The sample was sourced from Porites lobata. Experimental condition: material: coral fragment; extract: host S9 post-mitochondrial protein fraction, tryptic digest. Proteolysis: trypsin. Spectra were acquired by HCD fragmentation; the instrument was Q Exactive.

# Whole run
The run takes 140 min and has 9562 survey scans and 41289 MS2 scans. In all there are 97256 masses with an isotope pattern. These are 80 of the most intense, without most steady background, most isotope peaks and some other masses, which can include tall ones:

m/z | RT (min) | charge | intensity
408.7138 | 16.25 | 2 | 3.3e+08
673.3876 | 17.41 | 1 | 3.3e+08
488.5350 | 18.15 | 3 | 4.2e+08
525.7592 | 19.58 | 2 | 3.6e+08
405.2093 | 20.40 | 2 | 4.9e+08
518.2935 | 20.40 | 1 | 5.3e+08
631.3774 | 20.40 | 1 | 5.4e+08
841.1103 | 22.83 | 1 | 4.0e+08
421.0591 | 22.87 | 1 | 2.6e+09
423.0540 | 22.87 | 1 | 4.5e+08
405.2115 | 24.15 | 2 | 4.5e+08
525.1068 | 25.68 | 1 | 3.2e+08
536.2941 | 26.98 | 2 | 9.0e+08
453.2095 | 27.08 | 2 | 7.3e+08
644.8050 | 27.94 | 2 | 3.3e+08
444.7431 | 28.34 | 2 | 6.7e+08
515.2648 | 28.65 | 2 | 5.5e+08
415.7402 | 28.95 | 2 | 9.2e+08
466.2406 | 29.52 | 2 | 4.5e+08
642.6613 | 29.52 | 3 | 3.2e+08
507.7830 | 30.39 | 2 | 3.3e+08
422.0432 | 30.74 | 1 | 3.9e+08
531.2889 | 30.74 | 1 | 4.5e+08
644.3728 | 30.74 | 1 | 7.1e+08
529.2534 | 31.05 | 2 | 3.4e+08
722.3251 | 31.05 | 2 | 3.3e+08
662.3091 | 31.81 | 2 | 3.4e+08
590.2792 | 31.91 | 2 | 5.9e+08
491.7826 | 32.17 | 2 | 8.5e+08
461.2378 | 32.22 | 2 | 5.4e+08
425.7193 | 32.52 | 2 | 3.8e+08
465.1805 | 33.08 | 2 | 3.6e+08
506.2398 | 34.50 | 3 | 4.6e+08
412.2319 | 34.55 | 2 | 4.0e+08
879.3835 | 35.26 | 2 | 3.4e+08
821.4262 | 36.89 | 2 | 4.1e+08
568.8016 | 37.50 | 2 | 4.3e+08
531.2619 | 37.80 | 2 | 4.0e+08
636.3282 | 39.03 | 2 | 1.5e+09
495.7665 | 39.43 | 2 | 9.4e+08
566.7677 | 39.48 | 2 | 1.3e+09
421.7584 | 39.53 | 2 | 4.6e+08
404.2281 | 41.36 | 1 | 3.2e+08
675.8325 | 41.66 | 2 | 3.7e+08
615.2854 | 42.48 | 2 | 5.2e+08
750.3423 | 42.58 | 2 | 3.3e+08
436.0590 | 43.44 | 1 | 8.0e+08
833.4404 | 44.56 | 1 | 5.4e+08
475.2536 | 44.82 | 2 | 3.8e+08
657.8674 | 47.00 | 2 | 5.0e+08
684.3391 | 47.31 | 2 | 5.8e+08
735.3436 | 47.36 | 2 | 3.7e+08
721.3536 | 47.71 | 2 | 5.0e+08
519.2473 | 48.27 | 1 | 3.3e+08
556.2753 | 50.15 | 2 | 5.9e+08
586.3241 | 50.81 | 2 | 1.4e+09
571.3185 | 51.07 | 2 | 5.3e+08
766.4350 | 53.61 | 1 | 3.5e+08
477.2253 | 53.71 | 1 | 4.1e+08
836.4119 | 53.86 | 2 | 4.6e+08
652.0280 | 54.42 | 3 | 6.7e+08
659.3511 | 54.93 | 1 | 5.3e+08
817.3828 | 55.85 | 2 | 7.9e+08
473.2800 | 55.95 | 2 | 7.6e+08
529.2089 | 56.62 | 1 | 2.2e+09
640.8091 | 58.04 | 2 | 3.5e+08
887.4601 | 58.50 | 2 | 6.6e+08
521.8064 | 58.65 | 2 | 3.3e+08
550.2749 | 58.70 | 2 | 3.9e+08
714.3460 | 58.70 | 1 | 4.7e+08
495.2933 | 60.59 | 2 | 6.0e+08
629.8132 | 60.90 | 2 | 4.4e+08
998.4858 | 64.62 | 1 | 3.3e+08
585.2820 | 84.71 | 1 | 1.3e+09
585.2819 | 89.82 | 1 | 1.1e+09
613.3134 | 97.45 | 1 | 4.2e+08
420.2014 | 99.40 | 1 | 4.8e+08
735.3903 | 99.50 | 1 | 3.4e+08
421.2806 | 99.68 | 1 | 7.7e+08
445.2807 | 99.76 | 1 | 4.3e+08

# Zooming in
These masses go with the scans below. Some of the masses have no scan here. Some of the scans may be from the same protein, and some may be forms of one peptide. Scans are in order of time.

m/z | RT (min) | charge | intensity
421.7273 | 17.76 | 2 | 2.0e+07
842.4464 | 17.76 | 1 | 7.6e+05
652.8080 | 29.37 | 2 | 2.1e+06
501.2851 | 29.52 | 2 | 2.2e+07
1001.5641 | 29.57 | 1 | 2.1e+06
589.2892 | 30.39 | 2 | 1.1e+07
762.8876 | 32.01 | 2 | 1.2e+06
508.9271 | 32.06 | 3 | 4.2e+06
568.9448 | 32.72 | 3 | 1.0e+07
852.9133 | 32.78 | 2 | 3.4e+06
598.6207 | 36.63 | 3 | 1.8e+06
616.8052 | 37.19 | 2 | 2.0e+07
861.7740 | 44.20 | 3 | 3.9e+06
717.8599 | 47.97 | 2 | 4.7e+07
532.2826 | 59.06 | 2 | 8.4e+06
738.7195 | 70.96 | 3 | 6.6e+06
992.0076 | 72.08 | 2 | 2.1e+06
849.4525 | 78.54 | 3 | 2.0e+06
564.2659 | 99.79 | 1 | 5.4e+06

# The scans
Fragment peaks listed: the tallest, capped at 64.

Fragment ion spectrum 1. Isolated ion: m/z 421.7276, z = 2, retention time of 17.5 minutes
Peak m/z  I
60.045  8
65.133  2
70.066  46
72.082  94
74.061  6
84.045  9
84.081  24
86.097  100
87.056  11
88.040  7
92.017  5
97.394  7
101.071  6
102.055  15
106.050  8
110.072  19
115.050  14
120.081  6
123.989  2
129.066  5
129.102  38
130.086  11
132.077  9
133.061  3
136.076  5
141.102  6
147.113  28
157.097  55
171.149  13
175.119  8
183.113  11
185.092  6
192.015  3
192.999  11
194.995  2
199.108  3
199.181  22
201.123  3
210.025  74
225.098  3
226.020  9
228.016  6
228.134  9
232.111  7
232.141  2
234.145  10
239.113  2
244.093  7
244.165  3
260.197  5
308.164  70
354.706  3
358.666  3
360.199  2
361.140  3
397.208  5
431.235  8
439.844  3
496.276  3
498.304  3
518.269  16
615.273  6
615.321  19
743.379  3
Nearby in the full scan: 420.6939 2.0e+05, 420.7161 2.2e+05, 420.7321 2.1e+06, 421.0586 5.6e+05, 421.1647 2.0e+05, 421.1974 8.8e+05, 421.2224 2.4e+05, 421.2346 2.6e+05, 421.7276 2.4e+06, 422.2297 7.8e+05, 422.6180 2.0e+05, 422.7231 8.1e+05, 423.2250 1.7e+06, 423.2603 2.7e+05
Annotation: 175.119 y1 | 232.141 y2 | 360.199 y3 | 431.235 y4 | 518.269 y5 | 615.321 y6 | 308.164 y6++ | 743.379 y8 | 157.097 b2 | 228.134 b3 | 129.102 a2 | 129.066 int. GA | 185.092 int. PS | 60.045 S immonium | 70.066 P immonium | 72.082 V immonium | 84.045 Q-NH3 immonium | 101.071 Q immonium
Top candidate: VGAPSAQGR, near certain, 99%

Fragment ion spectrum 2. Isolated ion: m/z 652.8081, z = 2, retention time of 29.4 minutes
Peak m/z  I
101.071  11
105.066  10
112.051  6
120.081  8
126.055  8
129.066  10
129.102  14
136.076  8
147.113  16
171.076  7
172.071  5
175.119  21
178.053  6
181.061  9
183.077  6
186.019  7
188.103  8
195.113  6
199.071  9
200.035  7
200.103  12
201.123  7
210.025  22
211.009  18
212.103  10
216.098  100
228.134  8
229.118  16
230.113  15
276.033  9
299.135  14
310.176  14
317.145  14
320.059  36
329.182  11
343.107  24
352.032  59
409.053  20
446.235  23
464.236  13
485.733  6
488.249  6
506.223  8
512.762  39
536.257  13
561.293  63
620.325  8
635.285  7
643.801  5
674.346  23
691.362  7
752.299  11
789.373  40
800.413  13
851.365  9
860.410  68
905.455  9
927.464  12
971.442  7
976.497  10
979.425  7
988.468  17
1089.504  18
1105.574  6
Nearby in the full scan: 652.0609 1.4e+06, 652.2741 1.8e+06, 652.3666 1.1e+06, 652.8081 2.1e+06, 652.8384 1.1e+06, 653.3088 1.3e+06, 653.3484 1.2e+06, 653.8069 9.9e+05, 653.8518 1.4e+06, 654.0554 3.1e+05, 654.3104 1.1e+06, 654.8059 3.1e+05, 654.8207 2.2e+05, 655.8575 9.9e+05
Annotation: 175.119 y1 | 446.235 y4 | 674.346 y6 | 789.373 y7 | 860.410 y8 | 988.468 y9 | 216.098 b2 | 317.145 b3 | 971.442 y9-NH3 | 485.733 y9-H2O++ | 536.257 y10-H2O++ | 199.071 b2-NH3 | 299.135 b3-H2O | 188.103 a2 | 643.801 precursor-H2O++ | 101.071 Q immonium
Top candidate: TNTQADIDAAER, near certain, 99%

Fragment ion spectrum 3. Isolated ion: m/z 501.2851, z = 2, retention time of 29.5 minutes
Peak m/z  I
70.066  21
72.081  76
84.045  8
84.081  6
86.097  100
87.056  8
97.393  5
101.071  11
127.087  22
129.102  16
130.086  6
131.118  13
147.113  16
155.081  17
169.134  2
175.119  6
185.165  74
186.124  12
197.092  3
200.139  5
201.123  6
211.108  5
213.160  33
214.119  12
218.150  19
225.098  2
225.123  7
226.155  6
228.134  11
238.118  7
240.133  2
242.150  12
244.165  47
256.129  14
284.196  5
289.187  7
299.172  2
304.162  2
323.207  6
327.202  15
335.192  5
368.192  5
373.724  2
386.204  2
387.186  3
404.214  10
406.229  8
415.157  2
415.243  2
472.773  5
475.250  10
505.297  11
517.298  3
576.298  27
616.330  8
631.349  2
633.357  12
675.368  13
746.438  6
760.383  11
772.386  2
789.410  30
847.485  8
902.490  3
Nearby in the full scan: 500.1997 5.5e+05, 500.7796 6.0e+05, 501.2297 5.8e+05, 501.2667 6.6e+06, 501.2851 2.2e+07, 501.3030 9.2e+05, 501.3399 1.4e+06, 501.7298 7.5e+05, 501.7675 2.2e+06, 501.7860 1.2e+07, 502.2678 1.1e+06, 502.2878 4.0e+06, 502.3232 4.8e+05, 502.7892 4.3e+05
Annotation: 147.113 y1 | 404.214 y3 | 475.250 y4 | 576.298 y5 | 675.368 y6 | 789.410 y7 | 902.490 y8 | 213.160 b2 | 327.202 b3 | 129.102 y1-H2O | 130.086 y1-NH3 | 386.204 y3-H2O | 387.186 y3-NH3 | 772.386 y7-NH3 | 185.165 a2 | 186.124 int. NV-CO | 200.139 int. LN-CO | 201.123 int. VT | 214.119 int. NV | 228.134 int. LN | 72.081 V immonium | 84.045 E-H2O immonium | 84.081 K-NH3 immonium | 86.097 L/I immonium | 87.056 N immonium | 101.071 Q immonium
Top candidate: VLNVTAQEK, near certain, 99%

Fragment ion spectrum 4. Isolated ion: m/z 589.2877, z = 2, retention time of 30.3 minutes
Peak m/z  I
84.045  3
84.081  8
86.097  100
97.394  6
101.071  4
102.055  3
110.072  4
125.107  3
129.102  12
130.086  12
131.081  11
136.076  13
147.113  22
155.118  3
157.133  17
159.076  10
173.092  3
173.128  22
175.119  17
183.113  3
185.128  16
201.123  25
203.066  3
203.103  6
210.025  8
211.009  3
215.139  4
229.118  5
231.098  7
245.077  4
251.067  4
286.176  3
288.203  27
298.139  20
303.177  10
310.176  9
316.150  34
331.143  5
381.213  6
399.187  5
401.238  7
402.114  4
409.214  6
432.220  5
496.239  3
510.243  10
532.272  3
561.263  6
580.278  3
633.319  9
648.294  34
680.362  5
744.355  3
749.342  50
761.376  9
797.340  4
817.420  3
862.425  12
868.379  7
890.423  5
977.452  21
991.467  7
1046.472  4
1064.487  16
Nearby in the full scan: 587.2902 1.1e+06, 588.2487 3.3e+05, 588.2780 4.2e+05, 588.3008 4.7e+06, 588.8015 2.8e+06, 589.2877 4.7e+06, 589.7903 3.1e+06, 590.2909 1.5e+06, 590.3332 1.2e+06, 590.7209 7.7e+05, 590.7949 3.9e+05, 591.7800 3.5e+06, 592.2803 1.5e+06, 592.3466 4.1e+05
Annotation: 175.119 y1 | 303.177 y2 | 432.220 y3 | 561.263 y4 | 648.294 y5 | 749.342 y6 | 862.425 y7 | 977.452 y8 | 1064.487 y9 | 201.123 b2 | 316.150 b3 | 1046.472 y9-H2O | 183.113 b2-H2O | 298.139 b3-H2O | 173.128 a2 | 580.278 precursor-H2O++ | 203.066 int. SD | 215.139 int. LT | 229.118 int. DL | 84.045 E-H2O immonium | 86.097 L/I immonium | 101.071 Q immonium | 102.055 E immonium
Top candidate: LSDLTSEEQR, near certain, 99%
Likely also present: SASDHALDAYK, charge 2, m/z 589.28; its peaks: 147.113 y1 | 159.076 b2 | 310.176 y2 | 381.213 y3 | 496.239 y4 | 680.362 y6 | 797.340 b8 | 817.420 y7 | 868.379 b9

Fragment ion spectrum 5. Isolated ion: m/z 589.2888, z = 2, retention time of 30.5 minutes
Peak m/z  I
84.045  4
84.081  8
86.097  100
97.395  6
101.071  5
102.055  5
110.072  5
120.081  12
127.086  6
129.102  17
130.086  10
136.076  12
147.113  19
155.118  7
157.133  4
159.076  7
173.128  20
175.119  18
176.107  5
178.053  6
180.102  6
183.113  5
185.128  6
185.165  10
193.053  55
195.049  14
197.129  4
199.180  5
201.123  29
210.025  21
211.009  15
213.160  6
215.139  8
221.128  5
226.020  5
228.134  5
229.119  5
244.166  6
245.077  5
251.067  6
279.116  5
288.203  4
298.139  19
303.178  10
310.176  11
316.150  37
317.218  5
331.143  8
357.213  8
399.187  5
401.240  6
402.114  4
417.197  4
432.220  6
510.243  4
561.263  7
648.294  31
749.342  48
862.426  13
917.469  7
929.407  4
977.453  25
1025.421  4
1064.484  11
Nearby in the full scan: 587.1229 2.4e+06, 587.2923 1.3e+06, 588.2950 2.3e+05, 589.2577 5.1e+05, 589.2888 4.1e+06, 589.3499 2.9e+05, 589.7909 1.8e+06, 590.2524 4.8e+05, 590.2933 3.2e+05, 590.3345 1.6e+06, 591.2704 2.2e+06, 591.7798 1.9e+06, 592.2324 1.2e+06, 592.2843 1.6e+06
Same precursor as scan 4 and at about the same time. Shared peaks include scan 4's y2, y3, y4, y5, y6, y7, y8 and y9.
Annotation: 175.119 y1 | 303.178 y2 | 432.220 y3 | 561.263 y4 | 648.294 y5 | 749.342 y6 | 862.426 y7 | 977.453 y8 | 1064.484 y9 | 201.123 b2 | 316.150 b3 | 183.113 b2-H2O | 298.139 b3-H2O | 173.128 a2 | 197.129 int. LT-H2O | 215.139 int. LT | 229.119 int. DL | 417.197 int. SDLT | 84.045 E-H2O immonium | 86.097 L/I immonium | 101.071 Q immonium | 102.055 E immonium
Top candidate: LSDLTSEEQR, near certain, 99%

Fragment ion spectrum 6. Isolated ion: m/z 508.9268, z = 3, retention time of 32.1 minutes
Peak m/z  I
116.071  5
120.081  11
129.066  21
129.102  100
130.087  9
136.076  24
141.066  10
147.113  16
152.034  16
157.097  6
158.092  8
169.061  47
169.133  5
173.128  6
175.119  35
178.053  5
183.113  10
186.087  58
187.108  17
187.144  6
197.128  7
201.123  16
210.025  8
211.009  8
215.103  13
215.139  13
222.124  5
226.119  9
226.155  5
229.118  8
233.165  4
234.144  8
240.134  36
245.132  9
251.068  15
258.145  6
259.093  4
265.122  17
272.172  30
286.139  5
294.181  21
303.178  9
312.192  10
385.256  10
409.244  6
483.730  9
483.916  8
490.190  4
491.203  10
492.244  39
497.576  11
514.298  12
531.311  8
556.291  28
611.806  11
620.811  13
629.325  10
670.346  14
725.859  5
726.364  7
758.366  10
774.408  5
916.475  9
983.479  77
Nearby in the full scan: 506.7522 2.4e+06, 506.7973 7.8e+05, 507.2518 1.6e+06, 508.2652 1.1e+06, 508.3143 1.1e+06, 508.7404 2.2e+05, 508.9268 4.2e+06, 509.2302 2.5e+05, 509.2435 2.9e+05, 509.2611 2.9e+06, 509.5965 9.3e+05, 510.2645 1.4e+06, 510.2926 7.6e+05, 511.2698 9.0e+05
Annotation: 175.119 y1 | 272.172 y2 | 385.256 y3 | 514.298 y4 | 629.325 y5 | 758.366 y6 | 983.479 y8 | 492.244 y8++ | 556.291 y9++ | 620.811 y10++ | 670.346 y11++ | 186.087 b2 | 483.730 y8-NH3++ | 611.806 y10-H2O++ | 725.859 y12-NH3++ | 169.061 b2-NH3 | 158.092 a2 | 201.123 int. VE-CO | 226.119 int. PQ | 226.155 int. KP | 229.118 int. VE | 240.134 int. EK-H2O | 258.145 int. EK | 726.364 y12-NH3++ iso1
Top candidate: GQVEKPQEDEIPR, near certain, 99%

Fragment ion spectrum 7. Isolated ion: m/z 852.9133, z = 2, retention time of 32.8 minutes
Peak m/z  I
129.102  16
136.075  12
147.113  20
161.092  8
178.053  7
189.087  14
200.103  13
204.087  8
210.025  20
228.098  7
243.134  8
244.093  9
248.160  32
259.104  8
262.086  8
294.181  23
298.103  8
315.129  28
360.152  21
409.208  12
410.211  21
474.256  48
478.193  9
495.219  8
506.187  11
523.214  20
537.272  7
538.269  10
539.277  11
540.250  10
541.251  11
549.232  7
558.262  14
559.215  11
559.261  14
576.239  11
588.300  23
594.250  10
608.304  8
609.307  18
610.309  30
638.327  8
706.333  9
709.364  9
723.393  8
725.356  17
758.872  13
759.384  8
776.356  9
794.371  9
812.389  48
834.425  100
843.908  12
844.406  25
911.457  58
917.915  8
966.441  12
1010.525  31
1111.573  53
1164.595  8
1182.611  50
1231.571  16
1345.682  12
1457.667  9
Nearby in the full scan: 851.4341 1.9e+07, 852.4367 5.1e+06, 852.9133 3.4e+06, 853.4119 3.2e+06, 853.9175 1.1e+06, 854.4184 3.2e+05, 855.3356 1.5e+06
Annotation: 147.113 y1 | 248.160 y2 | 474.256 y4 | 588.300 y5 | 725.356 y6 | 812.389 y7 | 911.457 y8 | 1010.525 y9 | 1111.573 y10 | 1182.611 y11 | 1345.682 y12 | 758.872 y14++ | 189.087 b2 | 360.152 b4 | 523.214 b5 | 594.250 b6 | 794.371 b8 | 559.261 b11++ | 1231.571 b12 | 1457.667 b14 | 129.102 y1-H2O | 1164.595 y11-H2O | 228.098 b3-H2O | 506.187 b5-NH3 | 576.239 b6-H2O | 776.356 b8-H2O | 161.092 a2 | 495.219 a5 | 843.908 precursor-H2O++ | 844.406 precursor-NH3++ | 259.104 int. SGN | 136.075 Y immonium
Top candidate: TSGNYATVVSHNPETK, near certain, 99%

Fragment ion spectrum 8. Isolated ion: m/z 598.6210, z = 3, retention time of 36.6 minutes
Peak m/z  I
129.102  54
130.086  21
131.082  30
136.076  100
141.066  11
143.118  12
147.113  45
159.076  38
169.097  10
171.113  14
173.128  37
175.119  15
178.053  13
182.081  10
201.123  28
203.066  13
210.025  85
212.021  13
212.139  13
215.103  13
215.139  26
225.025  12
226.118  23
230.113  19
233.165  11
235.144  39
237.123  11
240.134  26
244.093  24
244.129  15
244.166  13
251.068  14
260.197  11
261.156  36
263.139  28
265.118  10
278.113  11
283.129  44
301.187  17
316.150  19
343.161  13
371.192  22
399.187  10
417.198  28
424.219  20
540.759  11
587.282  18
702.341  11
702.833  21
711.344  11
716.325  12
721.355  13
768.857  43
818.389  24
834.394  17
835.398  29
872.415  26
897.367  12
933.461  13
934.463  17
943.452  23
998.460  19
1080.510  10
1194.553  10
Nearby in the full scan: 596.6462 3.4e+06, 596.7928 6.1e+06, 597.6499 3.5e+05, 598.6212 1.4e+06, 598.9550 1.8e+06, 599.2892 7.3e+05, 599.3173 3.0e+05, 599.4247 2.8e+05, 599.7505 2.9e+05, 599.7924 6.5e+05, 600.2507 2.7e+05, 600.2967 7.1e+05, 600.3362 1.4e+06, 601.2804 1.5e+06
Annotation: 147.113 y1 | 261.156 y2 | 131.082 y2++ | 424.219 y3 | 587.282 y4 | 716.325 y5 | 872.415 y7 | 943.452 y8 | 1080.510 y9 | 540.759 y9++ | 1194.553 y10 | 711.344 y12++ | 768.857 y13++ | 818.389 y14++ | 159.076 b2 | 129.102 y1-H2O | 130.086 y1-NH3 | 244.129 y2-NH3 | 702.341 y12-H2O++ | 702.833 y12-NH3++ | 141.066 b2-H2O | 240.134 b3-H2O | 417.198 b8-H2O++ | 173.128 int. TV-CO | 201.123 int. TV | 215.103 int. VD | 244.093 int. DQ | 278.113 int. YN | 316.150 int. TVD | 343.161 int. VDQ | 136.076 Y immonium
Top candidate: GTVDQVNHAGVEYYNK, near certain, 99%

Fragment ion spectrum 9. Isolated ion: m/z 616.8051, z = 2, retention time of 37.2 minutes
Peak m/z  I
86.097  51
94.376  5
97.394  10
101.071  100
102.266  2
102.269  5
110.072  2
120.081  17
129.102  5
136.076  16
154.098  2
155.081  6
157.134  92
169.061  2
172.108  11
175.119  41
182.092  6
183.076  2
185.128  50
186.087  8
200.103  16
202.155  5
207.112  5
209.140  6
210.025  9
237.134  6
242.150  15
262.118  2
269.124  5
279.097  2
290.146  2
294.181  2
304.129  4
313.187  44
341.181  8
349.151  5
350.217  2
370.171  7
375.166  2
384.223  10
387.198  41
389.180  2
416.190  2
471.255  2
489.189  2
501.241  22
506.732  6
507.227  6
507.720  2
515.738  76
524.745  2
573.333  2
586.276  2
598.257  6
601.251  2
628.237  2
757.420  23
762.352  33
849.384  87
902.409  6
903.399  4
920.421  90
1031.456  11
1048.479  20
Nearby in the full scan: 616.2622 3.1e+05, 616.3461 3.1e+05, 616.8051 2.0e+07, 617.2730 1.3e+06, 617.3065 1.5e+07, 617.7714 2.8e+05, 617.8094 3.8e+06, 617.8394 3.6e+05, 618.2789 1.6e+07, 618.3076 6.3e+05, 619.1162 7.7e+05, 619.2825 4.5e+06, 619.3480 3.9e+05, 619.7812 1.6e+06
Annotation: 175.119 y1 | 290.146 y2 | 387.198 y3 | 501.241 y4 | 762.352 y6 | 849.384 y7 | 920.421 y8 | 1048.479 y9 | 524.745 y9++ | 185.128 b2 | 313.187 b3 | 384.223 b4 | 471.255 b5 | 370.171 y3-NH3 | 598.257 y5-NH3 | 416.190 y7-H2O++ | 902.409 y8-H2O | 903.399 y8-NH3 | 1031.456 y9-NH3 | 515.738 y9-H2O++ | 157.134 a2 | 172.108 int. QA-CO | 200.103 int. QA | 242.150 int. LQ | 262.118 int. FN | 349.151 int. SFN | 86.097 L/I immonium | 101.071 Q immonium | 120.081 F immonium
Top candidate: ALQASFNNPDR, near certain, 99%

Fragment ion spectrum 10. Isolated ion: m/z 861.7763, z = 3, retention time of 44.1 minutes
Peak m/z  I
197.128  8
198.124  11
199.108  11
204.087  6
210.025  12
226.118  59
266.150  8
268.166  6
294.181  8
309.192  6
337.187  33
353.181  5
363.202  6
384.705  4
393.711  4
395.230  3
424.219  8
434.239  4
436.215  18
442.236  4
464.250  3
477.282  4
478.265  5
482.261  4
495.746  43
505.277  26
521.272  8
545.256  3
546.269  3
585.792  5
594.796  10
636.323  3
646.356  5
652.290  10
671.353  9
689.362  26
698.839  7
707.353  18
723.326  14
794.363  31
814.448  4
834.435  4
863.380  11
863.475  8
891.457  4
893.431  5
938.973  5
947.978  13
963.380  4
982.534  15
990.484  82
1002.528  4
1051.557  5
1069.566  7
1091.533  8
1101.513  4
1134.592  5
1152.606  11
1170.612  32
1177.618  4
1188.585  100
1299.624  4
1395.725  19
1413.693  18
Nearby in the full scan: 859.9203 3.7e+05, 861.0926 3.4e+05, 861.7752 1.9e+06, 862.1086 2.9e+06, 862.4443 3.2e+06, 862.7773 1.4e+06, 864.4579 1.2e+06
Annotation: 436.215 y4 | 652.290 y6 | 723.326 y7 | 794.363 y8 | 893.431 y9 | 990.484 y10 | 495.746 y10++ | 1091.533 y11 | 546.269 y11++ | 1188.585 y12 | 594.796 y12++ | 1413.693 y14 | 707.353 y14++ | 947.978 y19++ | 266.150 b3 | 337.187 b4 | 434.239 b5 | 505.277 b6 | 689.362 b8 | 982.534 b11 | 1069.566 b12 | 1170.612 b13 | 1395.725 b15 | 585.792 y12-H2O++ | 1299.624 y13-NH3 | 698.839 y14-NH3++ | 938.973 y19-H2O++ | 671.353 b8-H2O | 1051.557 b12-H2O | 1152.606 b13-H2O | 309.192 a4 | 477.282 a6 | 197.128 int. PV | 198.124 int. PQ-CO | 199.108 int. TP | 226.118 int. PQ | 268.166 int. PVA | 294.181 int. PPV | 353.181 int. PAPS | 395.230 int. PTPV | 424.219 int. TPQP | 478.265 int. PSPPV | 482.261 int. PPVST | 521.272 int. PQPTP
Top candidate: PAPAPAPSPPVSTPQPTPVAATDSSSR, near certain, 99%

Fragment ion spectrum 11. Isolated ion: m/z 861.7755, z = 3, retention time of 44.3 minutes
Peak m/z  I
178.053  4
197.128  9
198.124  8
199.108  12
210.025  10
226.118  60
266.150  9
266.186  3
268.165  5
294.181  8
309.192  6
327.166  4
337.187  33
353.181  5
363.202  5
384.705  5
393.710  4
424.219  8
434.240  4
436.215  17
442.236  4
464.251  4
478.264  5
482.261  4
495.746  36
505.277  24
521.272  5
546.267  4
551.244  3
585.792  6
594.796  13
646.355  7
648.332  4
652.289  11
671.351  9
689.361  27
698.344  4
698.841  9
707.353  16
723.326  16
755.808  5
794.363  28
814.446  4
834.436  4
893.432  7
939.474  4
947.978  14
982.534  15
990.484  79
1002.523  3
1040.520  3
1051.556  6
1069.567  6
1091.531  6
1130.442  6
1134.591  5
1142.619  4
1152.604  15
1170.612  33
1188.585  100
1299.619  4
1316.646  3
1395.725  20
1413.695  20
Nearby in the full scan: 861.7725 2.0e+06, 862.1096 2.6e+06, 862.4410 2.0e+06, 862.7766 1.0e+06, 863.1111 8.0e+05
The same precursor as scan 10 and at about the same time. Recurring here: scan 10's y10++, y11, y11++, y12, y12++, y14, y14++ and y19++.
Annotation: 436.215 y4 | 551.244 y5 | 652.289 y6 | 723.326 y7 | 794.363 y8 | 893.432 y9 | 990.484 y10 | 495.746 y10++ | 1091.531 y11 | 546.267 y11++ | 1188.585 y12 | 594.796 y12++ | 1316.646 y13 | 1413.695 y14 | 707.353 y14++ | 947.978 y19++ | 266.150 b3 | 337.187 b4 | 434.240 b5 | 505.277 b6 | 689.361 b8 | 982.534 b11 | 1069.567 b12 | 1170.612 b13 | 1395.725 b15 | 585.792 y12-H2O++ | 1299.619 y13-NH3 | 698.344 y14-H2O++ | 698.841 y14-NH3++ | 671.351 b8-H2O | 1051.556 b12-H2O | 1152.604 b13-H2O | 309.192 a4 | 1142.619 a13 | 197.128 int. PV | 198.124 int. PQ-CO | 199.108 int. TP | 226.118 int. PQ | 268.165 int. PVA | 294.181 int. PPV | 327.166 int. TPQ | 353.181 int. PAPS | 424.219 int. TPQP | 478.264 int. PSPPV | 482.261 int. PPVST | 521.272 int. PQPTP
Top candidate: PAPAPAPSPPVSTPQPTPVAATDSSSR, near certain, 99%

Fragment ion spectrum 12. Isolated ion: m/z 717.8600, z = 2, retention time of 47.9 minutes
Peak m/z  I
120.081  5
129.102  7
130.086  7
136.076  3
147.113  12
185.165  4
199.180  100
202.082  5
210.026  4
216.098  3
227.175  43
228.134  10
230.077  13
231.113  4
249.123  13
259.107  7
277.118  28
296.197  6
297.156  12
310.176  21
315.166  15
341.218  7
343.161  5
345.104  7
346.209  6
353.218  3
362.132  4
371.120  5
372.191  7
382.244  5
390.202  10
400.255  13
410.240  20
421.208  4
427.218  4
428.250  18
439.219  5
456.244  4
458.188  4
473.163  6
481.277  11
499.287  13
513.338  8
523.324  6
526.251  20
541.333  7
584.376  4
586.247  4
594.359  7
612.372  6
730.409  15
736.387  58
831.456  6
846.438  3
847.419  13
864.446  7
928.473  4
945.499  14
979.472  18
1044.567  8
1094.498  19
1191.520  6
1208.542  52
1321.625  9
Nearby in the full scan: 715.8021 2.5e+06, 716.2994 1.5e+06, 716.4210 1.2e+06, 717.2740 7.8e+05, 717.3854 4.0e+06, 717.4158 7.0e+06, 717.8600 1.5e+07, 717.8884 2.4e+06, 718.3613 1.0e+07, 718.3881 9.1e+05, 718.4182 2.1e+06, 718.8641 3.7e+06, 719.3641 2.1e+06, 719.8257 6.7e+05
Annotation: 147.113 y1 | 310.176 y2 | 439.219 y3 | 526.251 y4 | 736.387 y6 | 864.446 y7 | 979.472 y8 | 1094.498 y9 | 1208.542 y10 | 1321.625 y11 | 227.175 b2 | 341.218 b3 | 456.244 b4 | 129.102 y1-H2O | 130.086 y1-NH3 | 421.208 y3-H2O | 846.438 y7-H2O | 847.419 y7-NH3 | 1191.520 y10-NH3 | 199.180 a2 | 428.250 a4 | 202.082 int. ND-CO | 228.134 int. LN | 230.077 int. ND | 343.161 int. LND | 345.104 int. NDD | 427.218 int. PLSE | 458.188 int. LNDD | 473.163 int. NDDQ | 136.076 Y immonium
Top candidate: ILNDDQPLSEYK, near certain, 99%

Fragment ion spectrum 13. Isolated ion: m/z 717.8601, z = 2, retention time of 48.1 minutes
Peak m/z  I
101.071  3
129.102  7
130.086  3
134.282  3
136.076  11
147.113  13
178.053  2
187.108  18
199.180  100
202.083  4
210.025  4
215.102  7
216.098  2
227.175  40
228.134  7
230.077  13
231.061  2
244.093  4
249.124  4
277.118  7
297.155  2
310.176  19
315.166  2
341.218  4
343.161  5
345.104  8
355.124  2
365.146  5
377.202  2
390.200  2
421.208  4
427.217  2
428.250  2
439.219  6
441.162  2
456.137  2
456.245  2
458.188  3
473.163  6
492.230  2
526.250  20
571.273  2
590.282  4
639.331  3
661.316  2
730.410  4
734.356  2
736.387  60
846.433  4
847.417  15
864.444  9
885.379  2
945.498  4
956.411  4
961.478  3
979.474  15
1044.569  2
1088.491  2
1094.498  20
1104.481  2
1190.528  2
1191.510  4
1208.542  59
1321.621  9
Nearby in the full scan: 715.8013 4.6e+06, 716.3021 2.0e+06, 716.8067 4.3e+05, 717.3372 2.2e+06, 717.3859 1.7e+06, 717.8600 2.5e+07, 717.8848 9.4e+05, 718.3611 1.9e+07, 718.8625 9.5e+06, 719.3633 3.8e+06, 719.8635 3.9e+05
The same precursor as scan 12 and at about the same time. Shared peaks include scan 12's y3, y4, y6, y7, y8, y9, y10 and y11.
Annotation: 147.113 y1 | 310.176 y2 | 439.219 y3 | 526.250 y4 | 639.331 y5 | 736.387 y6 | 864.444 y7 | 979.474 y8 | 1094.498 y9 | 1208.542 y10 | 1321.621 y11 | 661.316 y11++ | 227.175 b2 | 341.218 b3 | 456.245 b4 | 571.273 b5 | 129.102 y1-H2O | 130.086 y1-NH3 | 421.208 y3-H2O | 846.433 y7-H2O | 847.417 y7-NH3 | 1190.528 y10-H2O | 1191.510 y10-NH3 | 199.180 a2 | 428.250 a4 | 202.083 int. ND-CO | 216.098 int. DQ-CO | 228.134 int. LN | 230.077 int. ND | 231.061 int. DD | 244.093 int. DQ | 343.161 int. LND | 345.104 int. NDD | 427.217 int. PLSE | 458.188 int. LNDD | 473.163 int. NDDQ | 590.282 int. PLSEY | 101.071 Q immonium | 136.076 Y immonium
Top candidate: ILNDDQPLSEYK, near certain, 99%

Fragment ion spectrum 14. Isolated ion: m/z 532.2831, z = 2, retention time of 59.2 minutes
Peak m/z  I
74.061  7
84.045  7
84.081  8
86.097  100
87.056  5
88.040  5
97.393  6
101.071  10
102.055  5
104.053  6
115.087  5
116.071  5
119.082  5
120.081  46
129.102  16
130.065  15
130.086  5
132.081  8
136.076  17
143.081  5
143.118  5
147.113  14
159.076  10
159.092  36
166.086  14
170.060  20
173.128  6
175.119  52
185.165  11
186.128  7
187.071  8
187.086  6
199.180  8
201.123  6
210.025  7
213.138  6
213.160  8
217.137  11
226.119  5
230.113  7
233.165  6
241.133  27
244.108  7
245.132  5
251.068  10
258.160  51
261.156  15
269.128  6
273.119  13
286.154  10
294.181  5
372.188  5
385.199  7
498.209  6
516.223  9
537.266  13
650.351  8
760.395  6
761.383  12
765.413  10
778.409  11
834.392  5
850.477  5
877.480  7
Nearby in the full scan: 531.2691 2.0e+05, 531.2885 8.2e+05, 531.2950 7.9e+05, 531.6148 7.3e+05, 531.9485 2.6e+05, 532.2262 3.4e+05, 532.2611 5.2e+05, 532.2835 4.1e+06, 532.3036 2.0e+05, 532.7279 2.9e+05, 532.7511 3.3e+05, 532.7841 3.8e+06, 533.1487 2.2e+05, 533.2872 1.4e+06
Annotation: 147.113 y1 | 261.156 y2 | 537.266 y4 | 650.351 y5 | 778.409 y6 | 877.480 y7 | 286.154 b2 | 129.102 y1-H2O | 130.086 y1-NH3 | 372.188 y3-H2O | 760.395 y6-H2O | 761.383 y6-NH3 | 258.160 a2 | 84.045 E-H2O immonium | 84.081 K-NH3 immonium | 86.097 L/I immonium | 87.056 N immonium | 101.071 Q immonium | 102.055 E immonium | 120.081 F immonium | 159.092 W immonium
Top candidate: WVQIFENK, near certain, 99%

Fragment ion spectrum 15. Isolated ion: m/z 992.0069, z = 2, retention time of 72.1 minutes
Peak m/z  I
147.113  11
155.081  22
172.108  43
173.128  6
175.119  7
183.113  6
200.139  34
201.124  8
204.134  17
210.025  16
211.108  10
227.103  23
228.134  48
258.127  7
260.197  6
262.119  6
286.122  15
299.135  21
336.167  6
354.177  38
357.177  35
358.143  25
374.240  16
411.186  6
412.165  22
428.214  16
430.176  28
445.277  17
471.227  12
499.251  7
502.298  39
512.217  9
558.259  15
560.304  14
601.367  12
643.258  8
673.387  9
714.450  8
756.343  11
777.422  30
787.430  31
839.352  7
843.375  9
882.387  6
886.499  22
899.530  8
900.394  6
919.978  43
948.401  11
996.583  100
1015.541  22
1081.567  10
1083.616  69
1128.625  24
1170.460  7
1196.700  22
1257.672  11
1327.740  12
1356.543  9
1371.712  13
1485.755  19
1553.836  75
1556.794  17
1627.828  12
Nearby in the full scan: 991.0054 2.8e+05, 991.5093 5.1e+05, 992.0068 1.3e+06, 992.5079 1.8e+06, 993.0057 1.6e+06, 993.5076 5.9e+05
Annotation: 147.113 y1 | 204.134 y2 | 374.240 y4 | 445.277 y5 | 502.298 y6 | 601.367 y7 | 714.450 y8 | 899.530 y11 | 996.583 y12 | 1083.616 y13 | 1196.700 y14 | 1327.740 y15 | 1553.836 y17 | 777.422 y17++ | 919.978 y20++ | 299.135 b4 | 430.176 b5 | 900.394 b9 | 412.165 b5-H2O | 882.387 b9-H2O | 155.081 int. PG | 173.128 int. LS-CO | 183.113 int. LS-H2O | 201.124 int. LS | 227.103 int. PE | 228.134 int. VGA | 286.122 int. PGM | 358.143 int. MPE | 471.227 int. PEML | 512.217 int. PGMPE | 558.259 int. PEMLS | 643.258 int. PGMPEM
Top candidate: GSPGMPEMLSPGGALVGAGLGK, near certain, 99%

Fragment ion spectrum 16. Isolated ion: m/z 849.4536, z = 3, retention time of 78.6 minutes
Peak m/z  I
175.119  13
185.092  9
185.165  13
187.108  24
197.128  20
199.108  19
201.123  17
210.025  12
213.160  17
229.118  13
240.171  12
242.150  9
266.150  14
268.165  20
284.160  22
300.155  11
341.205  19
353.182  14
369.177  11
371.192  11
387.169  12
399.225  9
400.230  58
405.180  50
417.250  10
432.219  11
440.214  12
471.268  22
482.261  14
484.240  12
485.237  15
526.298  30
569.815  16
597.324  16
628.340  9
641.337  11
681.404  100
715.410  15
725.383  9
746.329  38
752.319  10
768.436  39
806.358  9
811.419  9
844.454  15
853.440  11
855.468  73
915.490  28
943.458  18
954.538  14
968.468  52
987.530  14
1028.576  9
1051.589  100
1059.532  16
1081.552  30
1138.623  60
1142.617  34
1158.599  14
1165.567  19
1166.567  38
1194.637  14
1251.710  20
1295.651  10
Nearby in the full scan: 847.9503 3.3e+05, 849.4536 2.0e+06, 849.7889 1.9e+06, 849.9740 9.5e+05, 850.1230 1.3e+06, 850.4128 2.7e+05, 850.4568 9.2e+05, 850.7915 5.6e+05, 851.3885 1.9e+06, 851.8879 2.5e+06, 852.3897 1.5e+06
Annotation: 175.119 y1 | 400.230 y4 | 471.268 y5 | 681.404 y7 | 341.205 y7++ | 768.436 y8 | 855.468 y9 | 954.538 y10 | 1051.589 y11 | 526.298 y11++ | 1138.623 y12 | 569.815 y12++ | 1251.710 y13 | 369.177 b4 | 482.261 b5 | 811.419 b8 | 1295.651 b13 | 187.108 a2 | 284.160 a3 | 185.092 int. SP | 197.128 int. VP | 201.123 int. IS | 229.118 int. DI | 242.150 int. LGA | 268.165 int. PGI | 300.155 int. ELG | 371.192 int. ELGA | 484.240 int. PGISE | 597.324 int. PGISEL
Top candidate: DVPGISELGAQDIISPVSSPLAPAGR, near certain, 99%

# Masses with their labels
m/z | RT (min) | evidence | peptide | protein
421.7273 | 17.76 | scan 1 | VGAPSAQGR | UV excision repair protein RAD23 (A0ABN8MZD1)
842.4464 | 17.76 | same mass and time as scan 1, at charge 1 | VGAPSAQGR | UV excision repair protein RAD23 (A0ABN8MZD1)
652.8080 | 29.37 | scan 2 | TNTQADIDAAER | beta-glucosidase (A0ABN8QCZ2)
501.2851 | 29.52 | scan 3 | VLNVTAQEK | UV excision repair protein RAD23 (A0ABN8MZD1)
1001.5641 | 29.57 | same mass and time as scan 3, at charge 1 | VLNVTAQEK | UV excision repair protein RAD23 (A0ABN8MZD1)
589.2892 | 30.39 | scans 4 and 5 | LSDLTSEEQR | Galactose-1-phosphate uridylyltransferase (A0ABN8P689)
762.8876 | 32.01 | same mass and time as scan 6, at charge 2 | GQVEKPQEDEIPR | Galactose-1-phosphate uridylyltransferase (A0ABN8P689)
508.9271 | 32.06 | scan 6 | GQVEKPQEDEIPR | Galactose-1-phosphate uridylyltransferase (A0ABN8P689)
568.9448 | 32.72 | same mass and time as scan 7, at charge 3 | TSGNYATVVSHNPETK | Large ribosomal subunit protein uL2 (A0ABN8Q6Q9)
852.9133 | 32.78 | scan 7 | TSGNYATVVSHNPETK | Large ribosomal subunit protein uL2 (A0ABN8Q6Q9)
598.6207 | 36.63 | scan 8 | GTVDQVNHAGVEYYNK | beta-glucosidase (A0ABN8QCZ2)
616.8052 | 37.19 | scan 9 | ALQASFNNPDR | UV excision repair protein RAD23 (A0ABN8MZD1)
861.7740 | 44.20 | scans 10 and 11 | PAPAPAPSPPVSTPQPTPVAATDSSSR | UV excision repair protein RAD23 (A0ABN8MZD1)
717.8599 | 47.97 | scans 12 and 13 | ILNDDQPLSEYK | UV excision repair protein RAD23 (A0ABN8MZD1)
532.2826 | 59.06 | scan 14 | WVQIFENK | Galactose-1-phosphate uridylyltransferase (A0ABN8P689)
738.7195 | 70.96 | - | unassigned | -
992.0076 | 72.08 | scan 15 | GSPGMPEMLSPGGALVGAGLGK | dihydroxy-acid dehydratase (A0ABN8NAY3)
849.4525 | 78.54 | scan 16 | DVPGISELGAQDIISPVSSPLAPAGR | dihydroxy-acid dehydratase (A0ABN8NAY3)
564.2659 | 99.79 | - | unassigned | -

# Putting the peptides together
- Scans 1, 3, 9, 10, 11, 12 and 13: 5 peptides of UV excision repair protein RAD23 (PLOB_00030970, A0ABN8MZD1). These scans cover residues 52-63, 79-105, 175-185, 293-301 and 310-318 of its 359 residues.
- Scans 2 and 8: 2 peptides of beta-glucosidase (PLOB_00005173, A0ABN8QCZ2). These scans cover residues 117-132 and 264-275 of its 513 residues.
- Scans 4, 5, 6 and 14: 3 peptides of Galactose-1-phosphate uridylyltransferase (PLOB_00036222, A0ABN8P689). These scans cover residues 50-62, 163-170 and 260-269 of its 364 residues.
- Scans 15 and 16: 2 peptides of dihydroxy-acid dehydratase (PLOB_00009946, A0ABN8NAY3). These scans cover residues 371-396 and 459-480 of its 574 residues.